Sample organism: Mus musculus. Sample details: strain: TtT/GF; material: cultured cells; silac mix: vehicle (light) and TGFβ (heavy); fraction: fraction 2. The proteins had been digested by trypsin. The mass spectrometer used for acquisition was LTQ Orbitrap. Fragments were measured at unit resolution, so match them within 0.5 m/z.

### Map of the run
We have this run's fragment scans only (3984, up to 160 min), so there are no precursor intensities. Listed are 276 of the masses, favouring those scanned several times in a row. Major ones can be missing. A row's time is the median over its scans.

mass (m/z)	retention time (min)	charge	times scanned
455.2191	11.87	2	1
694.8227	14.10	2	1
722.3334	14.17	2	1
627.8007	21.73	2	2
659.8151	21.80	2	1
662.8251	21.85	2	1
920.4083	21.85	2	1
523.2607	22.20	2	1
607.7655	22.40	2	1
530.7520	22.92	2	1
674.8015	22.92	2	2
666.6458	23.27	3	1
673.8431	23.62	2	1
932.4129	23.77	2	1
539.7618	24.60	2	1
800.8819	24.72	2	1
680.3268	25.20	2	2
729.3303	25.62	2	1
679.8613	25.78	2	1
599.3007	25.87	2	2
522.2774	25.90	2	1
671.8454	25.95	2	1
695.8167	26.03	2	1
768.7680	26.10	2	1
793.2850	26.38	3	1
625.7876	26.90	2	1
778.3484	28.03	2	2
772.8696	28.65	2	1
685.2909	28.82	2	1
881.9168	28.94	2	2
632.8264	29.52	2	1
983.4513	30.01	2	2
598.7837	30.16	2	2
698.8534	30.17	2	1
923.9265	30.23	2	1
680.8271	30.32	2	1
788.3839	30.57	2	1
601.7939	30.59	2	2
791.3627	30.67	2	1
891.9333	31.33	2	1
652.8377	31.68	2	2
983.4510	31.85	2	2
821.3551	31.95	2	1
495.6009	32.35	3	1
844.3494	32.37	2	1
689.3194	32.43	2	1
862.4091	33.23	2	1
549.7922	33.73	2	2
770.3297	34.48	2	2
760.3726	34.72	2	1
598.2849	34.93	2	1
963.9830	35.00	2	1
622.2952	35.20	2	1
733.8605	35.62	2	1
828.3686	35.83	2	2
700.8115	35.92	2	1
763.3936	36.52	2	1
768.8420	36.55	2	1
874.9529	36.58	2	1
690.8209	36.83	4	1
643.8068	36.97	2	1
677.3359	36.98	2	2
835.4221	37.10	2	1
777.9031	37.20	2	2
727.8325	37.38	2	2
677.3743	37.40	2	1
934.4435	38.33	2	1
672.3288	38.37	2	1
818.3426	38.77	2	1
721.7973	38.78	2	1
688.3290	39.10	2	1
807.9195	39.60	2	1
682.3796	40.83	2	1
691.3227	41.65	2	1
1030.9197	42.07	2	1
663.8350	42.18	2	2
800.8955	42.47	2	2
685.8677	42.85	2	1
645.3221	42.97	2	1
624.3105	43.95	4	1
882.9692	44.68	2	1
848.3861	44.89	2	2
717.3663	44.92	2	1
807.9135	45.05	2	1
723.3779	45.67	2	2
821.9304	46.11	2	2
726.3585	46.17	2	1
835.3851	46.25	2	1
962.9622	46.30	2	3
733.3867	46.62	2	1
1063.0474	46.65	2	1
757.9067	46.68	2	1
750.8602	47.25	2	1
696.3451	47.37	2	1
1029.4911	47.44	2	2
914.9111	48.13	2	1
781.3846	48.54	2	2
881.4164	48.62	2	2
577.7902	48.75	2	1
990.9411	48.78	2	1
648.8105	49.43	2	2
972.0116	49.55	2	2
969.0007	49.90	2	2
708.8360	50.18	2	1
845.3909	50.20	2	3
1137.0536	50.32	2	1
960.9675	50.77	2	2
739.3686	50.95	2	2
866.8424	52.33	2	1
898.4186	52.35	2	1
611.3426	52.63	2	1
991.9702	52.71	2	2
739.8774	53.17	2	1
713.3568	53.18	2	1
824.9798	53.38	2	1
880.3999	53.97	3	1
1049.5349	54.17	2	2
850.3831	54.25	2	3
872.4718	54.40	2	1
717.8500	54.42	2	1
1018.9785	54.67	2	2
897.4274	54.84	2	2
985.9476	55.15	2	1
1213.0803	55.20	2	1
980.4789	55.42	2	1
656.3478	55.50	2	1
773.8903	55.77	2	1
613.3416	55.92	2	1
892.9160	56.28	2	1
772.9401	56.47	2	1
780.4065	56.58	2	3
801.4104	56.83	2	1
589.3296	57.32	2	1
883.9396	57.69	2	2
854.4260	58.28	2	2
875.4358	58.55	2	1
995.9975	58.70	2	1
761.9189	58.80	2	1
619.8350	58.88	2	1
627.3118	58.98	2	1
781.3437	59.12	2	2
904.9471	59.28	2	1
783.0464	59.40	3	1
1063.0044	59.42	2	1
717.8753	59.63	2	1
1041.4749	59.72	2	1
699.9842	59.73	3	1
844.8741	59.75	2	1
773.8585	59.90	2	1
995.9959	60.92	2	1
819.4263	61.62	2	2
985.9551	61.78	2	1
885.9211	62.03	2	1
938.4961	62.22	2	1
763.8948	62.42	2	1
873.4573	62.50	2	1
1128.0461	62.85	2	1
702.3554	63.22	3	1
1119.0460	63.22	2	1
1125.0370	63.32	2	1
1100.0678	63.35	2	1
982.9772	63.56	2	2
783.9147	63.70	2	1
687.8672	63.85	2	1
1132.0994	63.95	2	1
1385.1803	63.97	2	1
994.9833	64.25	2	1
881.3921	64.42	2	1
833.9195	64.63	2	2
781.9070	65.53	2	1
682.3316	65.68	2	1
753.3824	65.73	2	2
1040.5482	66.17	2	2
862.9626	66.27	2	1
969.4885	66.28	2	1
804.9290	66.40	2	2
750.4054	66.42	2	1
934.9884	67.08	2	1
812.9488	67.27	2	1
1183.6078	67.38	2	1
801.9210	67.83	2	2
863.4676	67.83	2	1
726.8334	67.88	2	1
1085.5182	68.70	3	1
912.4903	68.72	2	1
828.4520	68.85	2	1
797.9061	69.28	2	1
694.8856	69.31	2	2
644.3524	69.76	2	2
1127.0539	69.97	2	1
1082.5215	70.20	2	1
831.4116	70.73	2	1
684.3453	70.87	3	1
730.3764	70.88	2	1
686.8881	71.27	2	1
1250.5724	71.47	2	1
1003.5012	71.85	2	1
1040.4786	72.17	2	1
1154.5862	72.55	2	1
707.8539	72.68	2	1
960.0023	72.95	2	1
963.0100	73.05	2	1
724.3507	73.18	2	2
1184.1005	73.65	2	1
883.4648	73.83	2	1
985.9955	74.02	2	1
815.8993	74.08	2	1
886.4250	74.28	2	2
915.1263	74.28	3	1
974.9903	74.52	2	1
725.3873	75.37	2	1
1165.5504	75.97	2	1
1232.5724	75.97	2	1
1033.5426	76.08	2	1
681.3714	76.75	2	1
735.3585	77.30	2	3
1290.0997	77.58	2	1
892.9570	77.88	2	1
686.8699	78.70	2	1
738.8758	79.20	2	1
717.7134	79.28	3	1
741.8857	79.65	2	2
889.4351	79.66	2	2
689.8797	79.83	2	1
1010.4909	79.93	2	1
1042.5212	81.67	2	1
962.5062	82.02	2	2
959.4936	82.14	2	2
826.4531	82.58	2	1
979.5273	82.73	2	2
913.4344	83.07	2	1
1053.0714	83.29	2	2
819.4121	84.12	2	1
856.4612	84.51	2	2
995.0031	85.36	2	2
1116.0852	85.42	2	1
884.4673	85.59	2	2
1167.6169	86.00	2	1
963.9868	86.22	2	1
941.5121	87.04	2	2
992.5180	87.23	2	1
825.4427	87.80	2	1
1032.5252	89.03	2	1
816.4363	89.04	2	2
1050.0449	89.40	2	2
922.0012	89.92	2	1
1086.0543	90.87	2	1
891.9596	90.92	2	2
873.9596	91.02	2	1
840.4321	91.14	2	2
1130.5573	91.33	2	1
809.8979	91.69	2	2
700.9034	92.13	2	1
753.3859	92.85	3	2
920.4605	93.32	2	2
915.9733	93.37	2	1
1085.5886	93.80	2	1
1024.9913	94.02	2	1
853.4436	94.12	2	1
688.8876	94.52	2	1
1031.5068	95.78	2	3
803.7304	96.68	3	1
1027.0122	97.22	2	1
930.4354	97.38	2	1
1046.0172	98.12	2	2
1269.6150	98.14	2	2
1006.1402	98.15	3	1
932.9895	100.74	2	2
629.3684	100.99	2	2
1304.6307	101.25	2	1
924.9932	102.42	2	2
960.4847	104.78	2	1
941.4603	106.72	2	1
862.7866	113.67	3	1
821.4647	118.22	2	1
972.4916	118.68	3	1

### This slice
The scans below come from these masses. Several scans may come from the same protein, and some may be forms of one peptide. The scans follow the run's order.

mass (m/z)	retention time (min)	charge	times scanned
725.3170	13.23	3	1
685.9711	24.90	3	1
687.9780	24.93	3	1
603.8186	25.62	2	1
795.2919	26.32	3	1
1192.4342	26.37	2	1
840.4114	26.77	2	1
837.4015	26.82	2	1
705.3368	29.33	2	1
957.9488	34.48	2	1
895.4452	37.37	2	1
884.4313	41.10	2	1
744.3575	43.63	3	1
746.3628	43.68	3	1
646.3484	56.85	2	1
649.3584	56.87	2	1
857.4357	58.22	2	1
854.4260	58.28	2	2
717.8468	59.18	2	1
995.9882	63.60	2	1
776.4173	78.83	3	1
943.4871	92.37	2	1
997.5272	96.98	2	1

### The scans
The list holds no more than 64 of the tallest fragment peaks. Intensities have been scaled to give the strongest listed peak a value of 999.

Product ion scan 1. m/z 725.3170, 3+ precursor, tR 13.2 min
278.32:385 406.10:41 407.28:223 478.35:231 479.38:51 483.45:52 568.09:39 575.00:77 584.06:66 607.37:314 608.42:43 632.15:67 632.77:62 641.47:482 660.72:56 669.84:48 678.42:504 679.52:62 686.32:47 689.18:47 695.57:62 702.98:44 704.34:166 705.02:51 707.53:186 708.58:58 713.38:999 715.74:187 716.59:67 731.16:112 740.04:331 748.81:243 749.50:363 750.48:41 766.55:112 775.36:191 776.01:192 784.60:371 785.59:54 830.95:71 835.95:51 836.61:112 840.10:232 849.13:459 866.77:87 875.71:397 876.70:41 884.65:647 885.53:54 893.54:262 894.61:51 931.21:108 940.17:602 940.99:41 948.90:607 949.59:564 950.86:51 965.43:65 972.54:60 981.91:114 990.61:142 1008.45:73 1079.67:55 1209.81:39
Peak labels:
- y2, 278.32
- y3, 407.28
- y4, 478.35
- y5, 607.37
- y6, 678.42
- y7, 749.50
- y8, 836.61
- y9, 893.54
- y10, 1008.45
- y21^2+, 990.61
- b8, 707.53
- b10, 965.43
- b10^2+, 483.45
- b13^2+, 584.06
- b14^2+, 641.47
- b16^2+, 713.38
- b17^2+, 748.81
- b18^2+, 784.60
- b19^2+, 849.13
- b20^2+, 884.65
- b21^2+, 948.90
- b16-H2O^2+, 704.34
- b17-H2O^2+, 740.04
- b18-H2O^2+, 775.36
- b19-H2O^2+, 840.10
- b21-H2O^2+, 940.17
- y4 M+1, 479.38
- y5 M+1, 608.42
- y6 M+1, 679.52
- b8 M+1, 708.58
- y7 M+1, 750.48
- y9 M+1, 894.61
Candidate: GHPSAGAEEEGGSDGSAAEAEPR[Label:13C(6)] 99%

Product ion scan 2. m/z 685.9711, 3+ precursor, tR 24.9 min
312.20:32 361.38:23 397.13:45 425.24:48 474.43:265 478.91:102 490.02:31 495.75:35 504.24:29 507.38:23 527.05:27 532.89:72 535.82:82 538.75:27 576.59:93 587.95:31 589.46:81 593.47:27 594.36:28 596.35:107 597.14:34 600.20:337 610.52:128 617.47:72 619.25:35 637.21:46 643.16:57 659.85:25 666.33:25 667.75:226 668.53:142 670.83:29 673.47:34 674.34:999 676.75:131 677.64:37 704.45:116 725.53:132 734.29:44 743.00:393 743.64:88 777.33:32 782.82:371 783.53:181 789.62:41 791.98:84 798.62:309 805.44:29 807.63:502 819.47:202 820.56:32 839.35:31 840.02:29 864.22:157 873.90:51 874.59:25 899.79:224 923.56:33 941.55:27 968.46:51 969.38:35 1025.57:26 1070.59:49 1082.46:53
Peak labels:
- y3, 361.38
- y4, 474.43
- y5, 589.46
- y6, 704.45
- y7, 819.47
- y8^2+, 478.91
- y9^2+, 507.38
- y10, 1070.59
- y10^2+, 535.82
- y11^2+, 617.47
- y12^2+, 674.34
- y13^2+, 743.00
- y14^2+, 807.63
- y15^2+, 864.22
- y15^3+, 576.59
- y16^2+, 899.79
- y16^3+, 600.20
- b12^2+, 676.75
- b14^2+, 791.98
- b17^2+, 941.55
- y14-H2O^2+, 798.62
- b3-H2O, 312.20
- b7-H2O, 805.44
- b8-H2O, 968.46
- b9-H2O, 1025.57
- b11-H2O^2+, 610.52
- b13-H2O^2+, 725.53
- b14-H2O^2+, 782.82
- y7 M+1, 820.56
- b8-H2O M+1, 969.38
Candidate: EEAIEHNYGGHDDDLSVR 99%

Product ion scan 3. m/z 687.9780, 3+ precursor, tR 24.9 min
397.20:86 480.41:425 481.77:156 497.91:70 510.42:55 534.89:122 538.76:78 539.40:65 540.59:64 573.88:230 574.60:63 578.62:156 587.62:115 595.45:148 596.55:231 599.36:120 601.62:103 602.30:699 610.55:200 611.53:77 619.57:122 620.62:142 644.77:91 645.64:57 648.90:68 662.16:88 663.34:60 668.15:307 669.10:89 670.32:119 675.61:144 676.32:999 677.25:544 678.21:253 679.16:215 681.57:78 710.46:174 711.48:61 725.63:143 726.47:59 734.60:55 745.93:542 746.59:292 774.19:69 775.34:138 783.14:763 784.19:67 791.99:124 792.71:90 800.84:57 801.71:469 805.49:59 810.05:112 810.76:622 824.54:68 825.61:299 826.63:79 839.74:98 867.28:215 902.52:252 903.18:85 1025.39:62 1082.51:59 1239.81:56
Against scan 2, this peptide measures about 6.02 Da heavier. Shared peaks include scan 2's b14^2+. Moved by the same mass, divided by the ion's charge: scan 2's y4 to 480.41, y5 to 595.45, y6 to 710.46, y7 to 825.61, y8^2+ to 481.77.
Peak labels:
- y4, 480.41
- y5, 595.45
- y6, 710.46
- y7, 825.61
- y8^2+, 481.77
- y9^2+, 510.42
- y10^2+, 538.76
- y11, 1239.81
- y11^2+, 620.62
- y13^2+, 745.93
- y13^3+, 497.91
- y14^2+, 810.76
- y15^2+, 867.28
- y15^3+, 578.62
- y16^2+, 902.52
- y16^3+, 602.30
- b11^2+, 619.57
- b13^2+, 734.60
- b14^2+, 791.99
- b7-H2O, 805.49
- b10-H2O, 1082.51
- b11-H2O^2+, 610.55
- b14-H2O^2+, 783.14
- y6 M+1, 711.48
- y7 M+1, 826.63
Candidate: EEAIEHNYGGHDDDLSVR[Label:13C(6)] 99%

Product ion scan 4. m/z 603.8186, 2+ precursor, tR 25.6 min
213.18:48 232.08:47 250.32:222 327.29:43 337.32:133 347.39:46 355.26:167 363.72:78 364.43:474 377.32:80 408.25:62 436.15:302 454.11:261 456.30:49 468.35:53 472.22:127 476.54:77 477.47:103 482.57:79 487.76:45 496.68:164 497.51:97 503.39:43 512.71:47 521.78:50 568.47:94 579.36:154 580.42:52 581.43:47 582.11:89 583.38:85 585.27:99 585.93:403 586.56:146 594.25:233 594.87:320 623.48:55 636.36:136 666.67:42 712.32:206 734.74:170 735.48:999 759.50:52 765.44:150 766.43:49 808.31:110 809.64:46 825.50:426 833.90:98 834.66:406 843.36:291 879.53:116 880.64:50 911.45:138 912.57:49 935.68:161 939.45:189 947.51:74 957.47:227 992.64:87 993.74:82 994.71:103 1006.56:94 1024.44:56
Peak labels:
- y2, 250.32
- y3, 364.43
- y4, 477.47
- y6, 735.48
- y7, 834.66
- y8, 935.68
- y8^2+, 468.35
- y9, 1006.56
- b5, 472.22
- b8, 843.36
- b9, 957.47
- y3-NH3, 347.39
- b4-H2O, 355.26
- b6-H2O, 583.38
- b7-H2O, 712.32
- b8-H2O, 825.50
- b9-H2O, 939.45
- precursor-H2O^2+, 594.87
Candidate: EAATVEELNPK[Label:13C(6)] 99%

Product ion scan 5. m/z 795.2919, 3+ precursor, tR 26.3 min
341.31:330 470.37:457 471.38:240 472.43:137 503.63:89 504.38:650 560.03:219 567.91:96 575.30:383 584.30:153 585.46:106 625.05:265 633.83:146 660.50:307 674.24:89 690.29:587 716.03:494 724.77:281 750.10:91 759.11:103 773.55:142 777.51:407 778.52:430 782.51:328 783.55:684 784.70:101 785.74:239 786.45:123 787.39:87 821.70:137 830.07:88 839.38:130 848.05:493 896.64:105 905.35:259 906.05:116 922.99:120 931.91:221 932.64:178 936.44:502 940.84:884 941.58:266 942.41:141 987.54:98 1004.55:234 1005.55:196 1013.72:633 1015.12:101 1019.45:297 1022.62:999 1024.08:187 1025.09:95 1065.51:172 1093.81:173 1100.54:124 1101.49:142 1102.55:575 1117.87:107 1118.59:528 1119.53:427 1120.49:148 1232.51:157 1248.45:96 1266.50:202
Peak labels:
- y2, 341.31
- y3, 504.38
- y4, 575.30
- y5, 690.29
- y7, 936.44
- y8, 1065.51
- y10, 1266.50
- y10^2+, 633.83
- b5, 674.24
- b8, 1019.45
- b9, 1118.59
- b9^2+, 560.03
- b10, 1232.51
- b11^2+, 660.50
- b12^2+, 724.77
- b13^2+, 782.51
- b14^2+, 848.05
- b15^2+, 905.35
- b16^2+, 940.84
- b17^2+, 1022.62
- b18^2+, 1102.55
- y10-H2O^2+, 625.05
- b9-H2O, 1100.54
- b12-H2O^2+, 716.03
- b13-H2O^2+, 773.55
- b15-H2O^2+, 896.64
- b16-H2O^2+, 931.91
- b9 M+1, 1119.53
Candidate: HC[Carbamidomethyl]EC[Carbamidomethyl]STDEVNSEDMDAYC[Carbamidomethyl]R[Label:13C(6)] 99%

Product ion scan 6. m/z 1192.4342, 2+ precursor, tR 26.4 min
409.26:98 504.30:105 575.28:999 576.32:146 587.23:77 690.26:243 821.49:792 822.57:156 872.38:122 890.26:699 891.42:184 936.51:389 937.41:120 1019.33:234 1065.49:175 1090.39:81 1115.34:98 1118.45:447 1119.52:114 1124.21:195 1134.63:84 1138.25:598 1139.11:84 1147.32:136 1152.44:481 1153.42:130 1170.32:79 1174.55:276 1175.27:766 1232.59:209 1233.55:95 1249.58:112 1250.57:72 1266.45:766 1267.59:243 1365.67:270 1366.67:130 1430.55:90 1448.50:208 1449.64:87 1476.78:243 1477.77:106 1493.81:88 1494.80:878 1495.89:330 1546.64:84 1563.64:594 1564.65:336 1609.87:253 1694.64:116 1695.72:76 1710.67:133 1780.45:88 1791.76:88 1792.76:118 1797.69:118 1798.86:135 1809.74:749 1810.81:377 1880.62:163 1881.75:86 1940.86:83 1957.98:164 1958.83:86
Same neutral mass as scan 5, in a different charge state and at about the same time. Recurring here: that scan's b9, b10, y3, y4, y5, y7, y8 and y10.
Peak labels:
- y3, 504.30
- y4, 575.28
- y5, 690.26
- y6, 821.49
- y7, 936.51
- y8, 1065.49
- y9, 1152.44
- y10, 1266.45
- y11, 1365.67
- y12, 1494.80
- y13, 1609.87
- y14, 1710.67
- y15, 1797.69
- y16, 1957.98
- y18^2+, 1124.21
- b4, 587.23
- b7, 890.26
- b8, 1019.33
- b9, 1118.45
- b10, 1232.59
- b12, 1448.50
- b13, 1563.64
- b14, 1694.64
- b15, 1809.74
- b16, 1880.62
- y10-NH3, 1249.58
- y16-NH3, 1940.86
- b3-H2O, 409.26
- b7-H2O, 872.38
- b12-H2O, 1430.55
- b13-NH3, 1546.64
- b15-H2O, 1791.76
- b15-NH3, 1792.76
- y4 M+1, 576.32
- y6 M+1, 822.57
- b7 M+1, 891.42
- y7 M+1, 937.41
- b9 M+1, 1119.52
- y9 M+1, 1153.42
- b10 M+1, 1233.55
- y10-NH3 M+1, 1250.57
- y10 M+1, 1267.59
- y11 M+1, 1366.67
- b12 M+1, 1449.64
- y12 M+1, 1495.89
- b13 M+1, 1564.65
- b14 M+1, 1695.72
- y15 M+1, 1798.86
- b15 M+1, 1810.81
- b16 M+1, 1881.75
- y16 M+1, 1958.83
Candidate: HC[Carbamidomethyl]EC[Carbamidomethyl]STDEVNSEDMDAYC[Carbamidomethyl]R[Label:13C(6)] 99%

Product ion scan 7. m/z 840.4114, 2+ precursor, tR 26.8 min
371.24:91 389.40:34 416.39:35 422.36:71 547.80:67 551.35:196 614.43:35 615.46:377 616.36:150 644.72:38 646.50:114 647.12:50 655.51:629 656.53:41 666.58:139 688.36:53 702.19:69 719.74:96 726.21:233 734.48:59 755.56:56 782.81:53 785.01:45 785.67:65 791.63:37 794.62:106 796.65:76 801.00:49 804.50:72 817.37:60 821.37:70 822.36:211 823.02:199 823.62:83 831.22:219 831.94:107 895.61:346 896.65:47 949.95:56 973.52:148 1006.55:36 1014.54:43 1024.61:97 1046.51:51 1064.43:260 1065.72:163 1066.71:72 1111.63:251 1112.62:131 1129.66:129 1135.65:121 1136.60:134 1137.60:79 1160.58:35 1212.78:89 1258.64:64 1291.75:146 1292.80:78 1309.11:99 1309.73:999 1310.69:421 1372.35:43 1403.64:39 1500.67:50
Peak labels:
- y3, 422.36
- y5, 666.58
- y6, 794.62
- y7, 895.61
- y8, 1024.61
- y9, 1111.63
- y10, 1212.78
- y11, 1309.73
- y11^2+, 655.51
- y13^2+, 755.56
- b4, 371.24
- b10, 1014.54
- b11, 1129.66
- b12, 1258.64
- y8-H2O, 1006.55
- y11-H2O, 1291.75
- y11-H2O^2+, 646.50
- b6-H2O or y4, 551.35
- y7 M+1, 896.65
- y11 M+1, 1310.69
Candidate: LGAEPTSETQDELQR[Label:13C(6)] 99%

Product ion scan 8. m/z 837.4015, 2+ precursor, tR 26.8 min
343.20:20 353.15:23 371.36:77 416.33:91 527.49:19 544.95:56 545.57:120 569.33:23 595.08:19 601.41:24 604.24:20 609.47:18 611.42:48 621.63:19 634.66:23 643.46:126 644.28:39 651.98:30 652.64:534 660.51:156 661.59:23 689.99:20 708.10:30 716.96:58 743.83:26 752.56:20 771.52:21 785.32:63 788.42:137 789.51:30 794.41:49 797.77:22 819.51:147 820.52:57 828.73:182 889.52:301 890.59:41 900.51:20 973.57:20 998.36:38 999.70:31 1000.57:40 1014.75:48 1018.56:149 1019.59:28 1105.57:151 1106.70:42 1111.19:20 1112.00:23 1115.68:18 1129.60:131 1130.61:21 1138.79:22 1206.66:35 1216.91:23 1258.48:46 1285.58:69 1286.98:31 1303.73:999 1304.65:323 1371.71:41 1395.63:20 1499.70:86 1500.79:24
Against scan 7, the neutral mass is about 6.02 Da lighter. Recurring here: scan 7's b4, b11 and b12. Moved by the same mass: that scan's y3 to 416.33, y5 to 660.51, y6 to 788.42, y7 to 889.52, y8 to 1018.56.
Peak labels:
- y3, 416.33
- y4, 545.57
- y5, 660.51
- y6, 788.42
- y7, 889.52
- y8, 1018.56
- y9, 1105.57
- y10, 1206.66
- y11, 1303.73
- y11^2+, 652.64
- y12^2+, 716.96
- y13^2+, 752.56
- b4, 371.36
- b6, 569.33
- b8, 785.32
- b11, 1129.60
- b12, 1258.48
- b13, 1371.71
- b14, 1499.70
- y6-NH3, 771.52
- y8-H2O, 1000.57
- y11-H2O, 1285.58
- b4-H2O, 353.15
- a4, 343.20
- y5-NH3 or y11-H2O^2+, 643.46
- precursor-H2O^2+, 828.73
- y5 M+1, 661.59
- y6 M+1, 789.51
- y7 M+1, 890.59
- y8 M+1, 1019.59
- y9 M+1, 1106.70
- b11 M+1, 1130.61
- y11 M+1, 1304.65
- b14 M+1, 1500.79
Candidate: LGAEPTSETQDELQR 99%

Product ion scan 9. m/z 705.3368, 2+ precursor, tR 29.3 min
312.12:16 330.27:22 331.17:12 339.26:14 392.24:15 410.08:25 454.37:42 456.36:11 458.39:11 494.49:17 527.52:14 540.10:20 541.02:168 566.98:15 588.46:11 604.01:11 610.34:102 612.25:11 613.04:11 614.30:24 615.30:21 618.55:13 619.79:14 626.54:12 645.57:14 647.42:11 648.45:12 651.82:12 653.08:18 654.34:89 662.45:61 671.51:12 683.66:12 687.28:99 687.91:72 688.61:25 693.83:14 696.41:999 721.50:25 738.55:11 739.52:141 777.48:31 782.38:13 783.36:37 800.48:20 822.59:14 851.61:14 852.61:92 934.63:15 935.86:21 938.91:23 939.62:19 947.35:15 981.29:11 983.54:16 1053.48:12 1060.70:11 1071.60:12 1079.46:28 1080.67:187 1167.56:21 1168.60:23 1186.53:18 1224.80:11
Peak labels:
- y4, 454.37
- y6, 610.34
- y7, 739.52
- y8, 852.61
- y10, 1080.67
- y10^2+, 541.02
- y11, 1167.56
- b4, 330.27
- b8, 800.48
- y7-H2O, 721.50
- b7-NH3, 654.34
- b8-NH3, 783.36
- b12-H2O, 1168.60
- precursor-H2O^2+, 696.41
Candidate: QGGSPMIEGVDDAK[Label:13C(6)] 99%

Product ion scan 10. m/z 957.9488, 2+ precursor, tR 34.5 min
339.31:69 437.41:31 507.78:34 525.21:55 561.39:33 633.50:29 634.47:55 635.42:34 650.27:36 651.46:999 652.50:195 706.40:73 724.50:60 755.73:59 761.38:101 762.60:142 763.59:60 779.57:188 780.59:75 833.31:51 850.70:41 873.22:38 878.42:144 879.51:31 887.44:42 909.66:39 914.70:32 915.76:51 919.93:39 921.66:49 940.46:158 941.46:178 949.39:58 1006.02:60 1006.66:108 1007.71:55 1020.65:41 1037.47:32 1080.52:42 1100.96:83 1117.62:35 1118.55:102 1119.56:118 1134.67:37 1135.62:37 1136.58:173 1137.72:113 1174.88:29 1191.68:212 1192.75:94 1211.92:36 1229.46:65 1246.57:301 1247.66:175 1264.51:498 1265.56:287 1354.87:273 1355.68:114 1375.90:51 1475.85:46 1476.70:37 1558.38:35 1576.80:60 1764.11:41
Peak labels:
- y2, 339.31
- y5, 651.46
- y6, 779.57
- y7, 878.42
- y8, 1006.66
- y9, 1134.67
- y10, 1191.68
- y11, 1354.87
- y16^2+, 914.70
- b6, 561.39
- b7, 724.50
- b10, 1037.47
- b11, 1136.58
- b12, 1264.51
- b14, 1475.85
- b15, 1576.80
- y5-H2O, 633.50
- y5-NH3, 634.47
- y9-NH3, 1117.62
- b7-H2O, 706.40
- b11-H2O, 1118.55
- b11-NH3, 1119.56
- b12-H2O, 1246.57
- y5 M+1, 652.50
- y6 M+1, 780.59
- y7 M+1, 879.51
- y8 M+1, 1007.71
- b11 M+1, 1137.72
- y10 M+1, 1192.75
- b12 M+1, 1265.56
- y11 M+1, 1355.68
- b14 M+1, 1476.70
Candidate: SEGDTAYGQQVQPNTWK[Label:13C(6)] 99%

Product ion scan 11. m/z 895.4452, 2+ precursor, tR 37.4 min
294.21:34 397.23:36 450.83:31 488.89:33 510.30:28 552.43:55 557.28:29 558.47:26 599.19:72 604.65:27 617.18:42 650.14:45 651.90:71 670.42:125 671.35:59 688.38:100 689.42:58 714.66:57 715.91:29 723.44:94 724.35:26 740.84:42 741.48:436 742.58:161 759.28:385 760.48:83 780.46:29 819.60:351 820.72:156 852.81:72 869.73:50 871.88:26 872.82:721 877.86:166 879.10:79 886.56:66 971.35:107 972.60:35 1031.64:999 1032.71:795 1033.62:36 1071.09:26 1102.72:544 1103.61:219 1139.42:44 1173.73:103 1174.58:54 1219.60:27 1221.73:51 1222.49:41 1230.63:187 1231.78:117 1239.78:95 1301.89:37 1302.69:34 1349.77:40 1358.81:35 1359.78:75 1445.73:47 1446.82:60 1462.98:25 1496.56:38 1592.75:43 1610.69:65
Peak labels:
- y2, 294.21
- y4, 552.43
- y7, 819.60
- y9, 1031.64
- y10, 1102.72
- y11, 1173.73
- y12, 1230.63
- y13, 1301.89
- y14, 1358.81
- y15, 1445.73
- y15^2+, 723.44
- b7, 617.18
- b8, 688.38
- b11, 971.35
- b13, 1139.42
- b16, 1496.56
- b7-H2O, 599.19
- b8-H2O, 670.42
- b9-H2O, 741.48
- b15-H2O, 1349.77
- b9 or y16^2+, 759.28
- precursor-H2O^2+, 886.56
- b8-H2O M+1, 671.35
- b8 M+1, 689.42
- b9-H2O M+1, 742.58
- y7 M+1, 820.72
- y9 M+1, 1032.71
- y10 M+1, 1103.61
- y11 M+1, 1174.58
- y12 M+1, 1231.78
Candidate: LC[Carbamidomethyl]ASGAGAAPDPAVEEIR[Label:13C(6)] 99%

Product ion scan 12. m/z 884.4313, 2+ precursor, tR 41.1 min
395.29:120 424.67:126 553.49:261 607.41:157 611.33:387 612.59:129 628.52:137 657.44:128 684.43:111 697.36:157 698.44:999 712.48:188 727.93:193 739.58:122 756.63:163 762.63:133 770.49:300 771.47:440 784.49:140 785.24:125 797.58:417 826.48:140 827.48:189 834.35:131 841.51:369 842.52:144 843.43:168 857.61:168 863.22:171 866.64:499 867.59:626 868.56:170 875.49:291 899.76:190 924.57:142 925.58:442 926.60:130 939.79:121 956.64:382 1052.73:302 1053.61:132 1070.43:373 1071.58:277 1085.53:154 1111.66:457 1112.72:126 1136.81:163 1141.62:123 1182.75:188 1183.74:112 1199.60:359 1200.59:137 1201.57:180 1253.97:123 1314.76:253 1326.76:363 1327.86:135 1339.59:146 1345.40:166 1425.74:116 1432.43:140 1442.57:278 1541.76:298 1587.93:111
Peak labels:
- y3, 395.29
- y5, 611.33
- y6, 698.44
- y7, 797.58
- y8, 925.58
- y9, 1111.66
- y10, 1182.75
- y12, 1326.76
- y13^2+, 727.93
- y14^2+, 784.49
- b7, 657.44
- b8, 843.43
- b15, 1587.93
- b8-NH3, 826.48
- precursor-H2O^2+, 875.49
- y8 M+1, 926.60
- y9 M+1, 1112.72
- y10 M+1, 1183.74
- y12 M+1, 1327.86
Candidate: EALQGSAWQVSSEDVR[Label:13C(6)] 99%

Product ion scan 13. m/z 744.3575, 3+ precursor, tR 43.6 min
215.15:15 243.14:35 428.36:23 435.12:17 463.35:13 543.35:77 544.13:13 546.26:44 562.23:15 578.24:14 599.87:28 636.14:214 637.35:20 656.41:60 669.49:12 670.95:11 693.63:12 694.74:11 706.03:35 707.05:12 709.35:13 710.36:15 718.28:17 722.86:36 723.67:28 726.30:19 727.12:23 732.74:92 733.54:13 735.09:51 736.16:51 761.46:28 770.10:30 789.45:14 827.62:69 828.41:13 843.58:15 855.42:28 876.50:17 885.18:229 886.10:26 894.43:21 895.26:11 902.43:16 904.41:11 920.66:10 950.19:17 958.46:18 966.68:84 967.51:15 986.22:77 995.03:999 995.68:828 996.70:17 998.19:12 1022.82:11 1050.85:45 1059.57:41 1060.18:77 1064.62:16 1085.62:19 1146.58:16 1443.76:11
Peak labels:
- y5, 546.26
- y8, 855.42
- y8^2+, 428.36
- y10^2+, 543.35
- y11^2+, 599.87
- y12^2+, 656.41
- y13^2+, 706.03
- y14^2+, 770.10
- y15^2+, 827.62
- y16^2+, 885.18
- y17^2+, 966.68
- y18^2+, 995.03
- y19^2+, 1059.57
- b2, 243.14
Candidate: IEGYDDQVLITEHGDLGNSR 99%

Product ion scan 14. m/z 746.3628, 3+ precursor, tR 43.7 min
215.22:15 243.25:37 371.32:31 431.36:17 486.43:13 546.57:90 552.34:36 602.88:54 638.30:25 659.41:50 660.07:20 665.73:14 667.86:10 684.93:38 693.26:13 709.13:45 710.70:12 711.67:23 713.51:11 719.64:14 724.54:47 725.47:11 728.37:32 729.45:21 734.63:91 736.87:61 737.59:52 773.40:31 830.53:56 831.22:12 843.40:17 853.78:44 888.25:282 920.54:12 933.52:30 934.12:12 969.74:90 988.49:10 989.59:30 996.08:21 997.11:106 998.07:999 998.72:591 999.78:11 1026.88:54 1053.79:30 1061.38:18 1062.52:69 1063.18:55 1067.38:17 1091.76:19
Relative to scan 13, this peptide measures about 6.02 Da heavier. Shared peaks include scan 13's b2. Shifted by that mass, divided by the ion's charge: that scan's y5 to 552.34, y10^2+ to 546.57, y11^2+ to 602.88, y12^2+ to 659.41, y15^2+ to 830.53.
Peak labels:
- y5, 552.34
- y7, 724.54
- y10^2+, 546.57
- y11^2+, 602.88
- y12^2+, 659.41
- y15^2+, 830.53
- y16^2+, 888.25
- y17^2+, 969.74
- y18^2+, 998.07
- y19^2+, 1062.52
- b2, 243.25
- y7 M+1, 725.47
Candidate: IEGYDDQVLITEHGDLGNSR[Label:13C(6)] 99%

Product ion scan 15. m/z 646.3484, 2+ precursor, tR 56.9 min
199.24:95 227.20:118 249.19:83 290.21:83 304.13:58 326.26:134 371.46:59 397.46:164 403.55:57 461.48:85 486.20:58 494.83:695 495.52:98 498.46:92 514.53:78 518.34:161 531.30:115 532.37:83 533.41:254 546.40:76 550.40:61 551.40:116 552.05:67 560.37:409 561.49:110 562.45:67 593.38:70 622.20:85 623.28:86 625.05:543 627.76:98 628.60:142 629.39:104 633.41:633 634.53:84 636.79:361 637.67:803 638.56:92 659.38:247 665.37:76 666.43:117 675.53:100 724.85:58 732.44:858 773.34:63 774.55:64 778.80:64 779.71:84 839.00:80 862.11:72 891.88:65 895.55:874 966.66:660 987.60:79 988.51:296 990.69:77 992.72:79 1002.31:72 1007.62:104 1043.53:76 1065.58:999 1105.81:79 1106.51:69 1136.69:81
Peak labels:
- y2, 290.21
- y4, 518.34
- y5, 633.41
- y6, 732.44
- y7, 895.55
- y8, 966.66
- y9, 1065.58
- y9^2+, 533.41
- b2, 227.20
- b3, 326.26
- b4, 397.46
- b5, 560.37
- b6, 659.38
- b7, 774.55
- a2, 199.24
- precursor-H2O^2+, 637.67
- b5 M+1, 561.49
- y5 M+1, 634.53
Candidate: LIVAYVDDLDR 99%

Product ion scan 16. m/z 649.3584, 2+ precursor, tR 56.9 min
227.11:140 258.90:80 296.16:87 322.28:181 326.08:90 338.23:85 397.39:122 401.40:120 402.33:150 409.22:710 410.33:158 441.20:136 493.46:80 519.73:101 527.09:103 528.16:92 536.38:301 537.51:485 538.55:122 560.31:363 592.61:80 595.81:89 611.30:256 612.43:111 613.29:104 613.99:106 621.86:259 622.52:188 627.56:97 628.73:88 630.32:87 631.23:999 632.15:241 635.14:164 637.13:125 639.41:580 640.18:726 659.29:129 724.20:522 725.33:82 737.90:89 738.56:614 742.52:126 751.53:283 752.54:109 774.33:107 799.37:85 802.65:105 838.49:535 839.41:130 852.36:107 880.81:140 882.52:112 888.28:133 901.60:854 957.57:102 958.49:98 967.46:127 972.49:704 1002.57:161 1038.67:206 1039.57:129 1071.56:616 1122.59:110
Compared with scan 15, the neutral mass is about 6.02 Da heavier. The peaks in common include that scan's b2, b4 and b5. Moved by the same mass: that scan's y2 to 296.16, y5 to 639.41, y6 to 738.56, y7 to 901.60, y8 to 972.49.
Peak labels:
- y2, 296.16
- y3, 409.22
- y5, 639.41
- y6, 738.56
- y7, 901.60
- y8, 972.49
- y9, 1071.56
- y9^2+, 536.38
- b2, 227.11
- b4, 397.39
- b5, 560.31
- b9, 1002.57
- precursor-H2O^2+, 640.18
- y3 M+1, 410.33
Candidate: LIVAYVDDLDR[Label:13C(6)] 99%

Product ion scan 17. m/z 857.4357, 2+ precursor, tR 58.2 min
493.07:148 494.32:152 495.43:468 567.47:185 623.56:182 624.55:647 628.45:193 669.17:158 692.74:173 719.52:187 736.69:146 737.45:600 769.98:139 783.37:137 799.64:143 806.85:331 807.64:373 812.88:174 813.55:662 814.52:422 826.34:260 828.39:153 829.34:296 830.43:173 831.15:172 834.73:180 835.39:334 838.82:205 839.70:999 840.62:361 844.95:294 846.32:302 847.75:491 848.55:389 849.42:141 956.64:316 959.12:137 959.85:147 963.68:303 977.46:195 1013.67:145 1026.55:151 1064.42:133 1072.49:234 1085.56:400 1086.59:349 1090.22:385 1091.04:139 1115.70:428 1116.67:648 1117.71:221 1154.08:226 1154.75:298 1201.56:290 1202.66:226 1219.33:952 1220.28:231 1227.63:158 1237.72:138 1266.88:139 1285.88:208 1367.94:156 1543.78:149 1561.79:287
Peak labels:
- y4, 495.43
- y5, 624.55
- y6, 737.45
- y8, 963.68
- y11, 1266.88
- y12, 1367.94
- b9, 977.46
- b14, 1561.79
- y6-H2O, 719.52
- b10-H2O, 1072.49
- b11-H2O, 1201.56
- b14-H2O, 1543.78
Candidate: NTMTDSTILLEDVQK[Label:13C(6)] 99%

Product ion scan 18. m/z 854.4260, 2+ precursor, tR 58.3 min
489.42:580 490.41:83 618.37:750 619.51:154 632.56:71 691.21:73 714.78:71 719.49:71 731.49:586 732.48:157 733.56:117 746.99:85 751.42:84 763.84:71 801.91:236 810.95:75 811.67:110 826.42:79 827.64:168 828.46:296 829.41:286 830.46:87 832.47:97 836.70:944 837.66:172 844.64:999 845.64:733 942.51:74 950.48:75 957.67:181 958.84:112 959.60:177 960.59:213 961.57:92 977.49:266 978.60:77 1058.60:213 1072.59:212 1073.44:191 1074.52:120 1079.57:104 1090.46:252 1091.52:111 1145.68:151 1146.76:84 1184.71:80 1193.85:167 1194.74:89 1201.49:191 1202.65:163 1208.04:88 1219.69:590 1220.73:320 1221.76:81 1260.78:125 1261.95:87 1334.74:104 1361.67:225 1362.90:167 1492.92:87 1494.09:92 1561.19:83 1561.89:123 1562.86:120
Relative to scan 17, this peptide measures about 6.02 Da lighter. Recurring here: scan 17's b9 and b14. Moved by the same mass: that scan's y4 to 489.42, y5 to 618.37, y6 to 731.49, y8 to 957.67, y11 to 1260.78.
Peak labels:
- y4, 489.42
- y5, 618.37
- y6, 731.49
- y7, 844.64
- y8, 957.67
- y9, 1058.60
- y10, 1145.68
- y11, 1260.78
- y12, 1361.67
- y13, 1492.92
- y13^2+, 746.99
- b7, 751.42
- b9, 977.49
- b10, 1090.46
- b11, 1219.69
- b12, 1334.74
- b14, 1561.89
- y7-H2O, 826.42
- b9-H2O, 959.60
- b9-NH3, 960.59
- b10-H2O, 1072.59
- y4 M+1, 490.41
- y5 M+1, 619.51
- y6 M+1, 732.48
- y8 M+1, 958.84
- b9-NH3 M+1, 961.57
- b9 M+1, 978.60
- b10 M+1, 1091.52
- y10 M+1, 1146.76
- b11 M+1, 1220.73
- y11 M+1, 1261.95
- y13 M+1, 1494.09
- b14 M+1, 1562.86
Candidate: NTMTDSTILLEDVQK 99%

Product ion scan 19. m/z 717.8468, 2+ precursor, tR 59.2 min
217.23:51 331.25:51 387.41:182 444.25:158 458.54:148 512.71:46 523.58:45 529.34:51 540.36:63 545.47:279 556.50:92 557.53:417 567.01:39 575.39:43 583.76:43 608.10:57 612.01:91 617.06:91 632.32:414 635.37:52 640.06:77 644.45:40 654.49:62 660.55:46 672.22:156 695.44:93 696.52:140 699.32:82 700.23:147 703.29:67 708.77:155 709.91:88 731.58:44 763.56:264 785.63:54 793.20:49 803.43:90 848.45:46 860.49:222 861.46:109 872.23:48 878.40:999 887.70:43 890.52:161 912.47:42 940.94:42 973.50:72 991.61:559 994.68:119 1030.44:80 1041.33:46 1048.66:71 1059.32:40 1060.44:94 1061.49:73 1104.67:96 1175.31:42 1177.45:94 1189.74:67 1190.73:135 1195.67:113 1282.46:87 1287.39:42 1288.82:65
Peak labels:
- y3, 387.41
- y4, 458.54
- y5, 545.47
- y6, 632.32
- y7, 763.56
- y8, 878.40
- y9, 991.61
- y10, 1104.67
- y11^2+, 617.06
- b3, 331.25
- b4, 444.25
- b5, 557.53
- b6, 672.22
- b7, 803.43
- b8, 890.52
- b10, 1048.66
- b11, 1195.67
- b12, 1282.46
- y8-H2O, 860.49
- y9-H2O, 973.50
- b5-NH3, 540.36
- b6-H2O, 654.49
- b7-H2O, 785.63
- b10-H2O, 1030.44
- a5, 529.34
- a6, 644.45
- precursor-H2O^2+, 708.77
- y8-H2O M+1, 861.46
Candidate: SDQLLDMSSAFSK[Label:13C(6)] 99%

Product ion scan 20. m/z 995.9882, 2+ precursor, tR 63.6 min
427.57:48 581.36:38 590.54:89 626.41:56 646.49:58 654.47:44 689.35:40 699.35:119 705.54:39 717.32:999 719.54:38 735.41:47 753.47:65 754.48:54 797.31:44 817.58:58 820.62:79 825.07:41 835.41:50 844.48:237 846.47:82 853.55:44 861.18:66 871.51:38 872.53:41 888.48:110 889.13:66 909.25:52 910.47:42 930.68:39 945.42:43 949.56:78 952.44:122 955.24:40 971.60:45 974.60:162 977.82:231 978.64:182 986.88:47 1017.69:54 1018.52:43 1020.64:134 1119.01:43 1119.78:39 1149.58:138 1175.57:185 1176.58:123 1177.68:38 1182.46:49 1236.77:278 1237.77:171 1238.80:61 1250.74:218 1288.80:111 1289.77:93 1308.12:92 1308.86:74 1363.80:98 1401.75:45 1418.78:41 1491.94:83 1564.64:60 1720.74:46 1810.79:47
Peak labels:
- y3, 427.57
- y4, 590.54
- y5, 719.54
- y6, 820.62
- y7, 949.56
- y8, 1020.64
- y9, 1149.58
- y10, 1250.74
- y11, 1363.80
- y12, 1491.94
- y14^2+, 844.48
- y15^2+, 909.25
- y16^2+, 952.44
- b9, 971.60
- b13, 1401.75
- b14, 1564.64
- b16, 1810.79
Candidate: SSEPVQLTEAETEYFVR[Label:13C(6)] 99%

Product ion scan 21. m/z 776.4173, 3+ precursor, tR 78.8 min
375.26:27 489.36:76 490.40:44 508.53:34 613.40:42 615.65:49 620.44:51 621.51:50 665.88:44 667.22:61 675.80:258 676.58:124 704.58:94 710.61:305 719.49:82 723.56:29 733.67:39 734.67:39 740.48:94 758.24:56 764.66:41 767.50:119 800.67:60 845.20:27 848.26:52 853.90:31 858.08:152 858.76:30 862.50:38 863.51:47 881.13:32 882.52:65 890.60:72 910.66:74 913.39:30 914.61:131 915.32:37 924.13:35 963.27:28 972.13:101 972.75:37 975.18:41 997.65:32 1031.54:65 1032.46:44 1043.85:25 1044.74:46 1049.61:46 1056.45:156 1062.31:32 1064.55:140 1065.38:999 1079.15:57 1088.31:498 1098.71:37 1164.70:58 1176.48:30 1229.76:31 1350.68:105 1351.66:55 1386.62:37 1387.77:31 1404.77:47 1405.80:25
Peak labels:
- y4, 508.53
- y7, 882.52
- y8, 997.65
- y9, 1098.71
- y12^2+, 719.49
- y13^2+, 800.67
- y14^2+, 858.08
- y15^2+, 914.61
- y16^2+, 972.13
- y17^2+, 1065.38
- b5, 613.40
- b7, 890.60
- b10, 1229.76
- b11^2+, 665.88
- b12^2+, 723.56
- b14^2+, 853.90
- b15^2+, 910.66
- b16^2+, 975.18
- b17^2+, 1031.54
- b18^2+, 1088.31
- y6-H2O or y17-H2O^3+, 704.58
- y17^3+ or y12-H2O^2+, 710.61
- y17-H2O^2+ or y17-NH3^2+, 1056.45
Candidate: VVWDLDR[Label:13C(6)]PLETDC[Carbamidomethyl]TLELLK[Label:13C(6)] 99%

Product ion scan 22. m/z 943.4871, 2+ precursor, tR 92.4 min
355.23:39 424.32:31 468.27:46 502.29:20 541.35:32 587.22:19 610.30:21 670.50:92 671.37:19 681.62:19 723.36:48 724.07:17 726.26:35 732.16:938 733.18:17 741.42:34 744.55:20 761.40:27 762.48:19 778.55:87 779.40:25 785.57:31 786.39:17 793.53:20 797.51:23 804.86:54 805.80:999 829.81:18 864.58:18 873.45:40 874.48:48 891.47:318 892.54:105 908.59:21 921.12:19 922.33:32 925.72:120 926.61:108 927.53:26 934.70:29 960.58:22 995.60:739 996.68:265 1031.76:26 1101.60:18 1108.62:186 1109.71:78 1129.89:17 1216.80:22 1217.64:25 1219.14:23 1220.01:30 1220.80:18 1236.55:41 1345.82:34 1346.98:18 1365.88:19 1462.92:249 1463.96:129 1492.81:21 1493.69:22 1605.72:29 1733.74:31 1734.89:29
Peak labels:
- y4, 541.35
- y5, 670.50
- y6, 785.57
- y8, 995.60
- y9, 1108.62
- y10, 1236.55
- y12, 1462.92
- y12^2+, 732.16
- y13^2+, 805.80
- b3, 424.32
- b6, 778.55
- b7, 891.47
- b9, 1101.60
- b10, 1216.80
- b11, 1345.82
- b12, 1492.81
- b13, 1605.72
- b14, 1733.74
- b6-NH3, 761.40
- b7-H2O, 873.45
- b7-NH3, 874.48
- a8, 960.58
- precursor-H2O^2+, 934.70
- y5 M+1, 671.37
- b6 M+1, 779.40
- y6 M+1, 786.39
- b7 M+1, 892.54
- y8 M+1, 996.68
- y9 M+1, 1109.71
- b11 M+1, 1346.98
- y12 M+1, 1463.96
- b12 M+1, 1493.69
- b14 M+1, 1734.89
Candidate: FEFPEQLPLDEFLQK[Label:13C(6)] 99%

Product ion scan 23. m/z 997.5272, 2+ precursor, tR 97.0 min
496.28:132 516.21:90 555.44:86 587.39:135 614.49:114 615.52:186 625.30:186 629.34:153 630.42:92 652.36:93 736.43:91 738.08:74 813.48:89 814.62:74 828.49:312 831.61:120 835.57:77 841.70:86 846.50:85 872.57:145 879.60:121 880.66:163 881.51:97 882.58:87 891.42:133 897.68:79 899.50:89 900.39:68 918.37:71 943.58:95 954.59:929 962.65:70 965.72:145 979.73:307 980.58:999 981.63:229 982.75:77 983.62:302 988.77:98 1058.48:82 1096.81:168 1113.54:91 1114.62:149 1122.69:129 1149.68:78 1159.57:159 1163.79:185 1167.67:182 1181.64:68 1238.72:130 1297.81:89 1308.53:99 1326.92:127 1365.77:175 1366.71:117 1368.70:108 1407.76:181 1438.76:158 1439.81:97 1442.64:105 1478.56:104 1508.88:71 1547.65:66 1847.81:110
Peak labels:
- y5, 587.39
- y8, 872.57
- y9, 943.58
- y10, 1058.48
- y11, 1159.57
- y14, 1442.64
- y17^2+, 891.42
- b7, 736.43
- b8, 835.57
- b11, 1122.69
- b14, 1407.76
- b15, 1508.88
- precursor-H2O^2+, 988.77
Candidate: VLPLEALVTDAGEVTEM[Oxidation]GK[Label:13C(6)] 90%

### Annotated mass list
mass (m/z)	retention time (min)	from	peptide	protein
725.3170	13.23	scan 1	GHPSAGAEEEGGSDGSAAEAEPR[Label:13C(6)]	Eif3b
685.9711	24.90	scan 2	EEAIEHNYGGHDDDLSVR	Usp7
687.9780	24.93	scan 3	EEAIEHNYGGHDDDLSVR[Label:13C(6)]	Usp7
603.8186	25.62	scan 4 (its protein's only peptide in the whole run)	EAATVEELNPK[Label:13C(6)]	Nap1l4 (rests on one peptide)
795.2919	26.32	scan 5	HC[Carbamidomethyl]EC[Carbamidomethyl]STDEVNSEDMDAYC[Carbamidomethyl]R[Label:13C(6)]	Itgb1
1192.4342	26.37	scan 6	HC[Carbamidomethyl]EC[Carbamidomethyl]STDEVNSEDMDAYC[Carbamidomethyl]R[Label:13C(6)]	Itgb1
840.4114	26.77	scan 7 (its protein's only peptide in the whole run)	LGAEPTSETQDELQR[Label:13C(6)]	Nvl (rests on one peptide)
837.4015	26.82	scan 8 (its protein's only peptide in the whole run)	LGAEPTSETQDELQR	Nvl (rests on one peptide)
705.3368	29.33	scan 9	QGGSPMIEGVDDAK[Label:13C(6)]	Myo5a
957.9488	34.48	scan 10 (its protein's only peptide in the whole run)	SEGDTAYGQQVQPNTWK[Label:13C(6)]	Lpp (rests on one peptide)
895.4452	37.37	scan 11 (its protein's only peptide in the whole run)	LC[Carbamidomethyl]ASGAGAAPDPAVEEIR[Label:13C(6)]	Nubp1 (rests on one peptide)
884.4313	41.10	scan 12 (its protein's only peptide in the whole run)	EALQGSAWQVSSEDVR[Label:13C(6)]	Las1l (rests on one peptide)
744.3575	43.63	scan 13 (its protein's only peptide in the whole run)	IEGYDDQVLITEHGDLGNSR	Capza1 (rests on one peptide)
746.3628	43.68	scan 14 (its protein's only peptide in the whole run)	IEGYDDQVLITEHGDLGNSR[Label:13C(6)]	Capza1 (rests on one peptide)
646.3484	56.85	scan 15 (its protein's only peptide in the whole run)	LIVAYVDDLDR	Tcerg1 (rests on one peptide)
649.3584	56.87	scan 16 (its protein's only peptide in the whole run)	LIVAYVDDLDR[Label:13C(6)]	Tcerg1 (rests on one peptide)
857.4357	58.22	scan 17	NTMTDSTILLEDVQK[Label:13C(6)]	Myo5a
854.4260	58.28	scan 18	NTMTDSTILLEDVQK	Myo5a
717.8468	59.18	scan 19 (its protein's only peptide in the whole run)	SDQLLDMSSAFSK[Label:13C(6)]	Vamp5 (rests on one peptide)
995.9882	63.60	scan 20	SSEPVQLTEAETEYFVR[Label:13C(6)]	Copg2
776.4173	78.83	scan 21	VVWDLDR[Label:13C(6)]PLETDC[Carbamidomethyl]TLELLK[Label:13C(6)]	Tars1
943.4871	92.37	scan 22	FEFPEQLPLDEFLQK[Label:13C(6)]	Usp7
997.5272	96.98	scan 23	VLPLEALVTDAGEVTEM[Oxidation]GK[Label:13C(6)]	Gcn1

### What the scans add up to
- Scans 2, 3 and 22: 2 peptides of Ubiquitin carboxyl-terminal hydrolase 7 (Usp7, Q6A4J8). These scans cover residues 426-440 and 492-509 of its 1103 residues.
- Scans 9, 17 and 18: 2 peptides of Unconventional myosin-Va (Myo5a, Q99104). These scans cover residues 290-303 and 1287-1301 of its 1853 residues.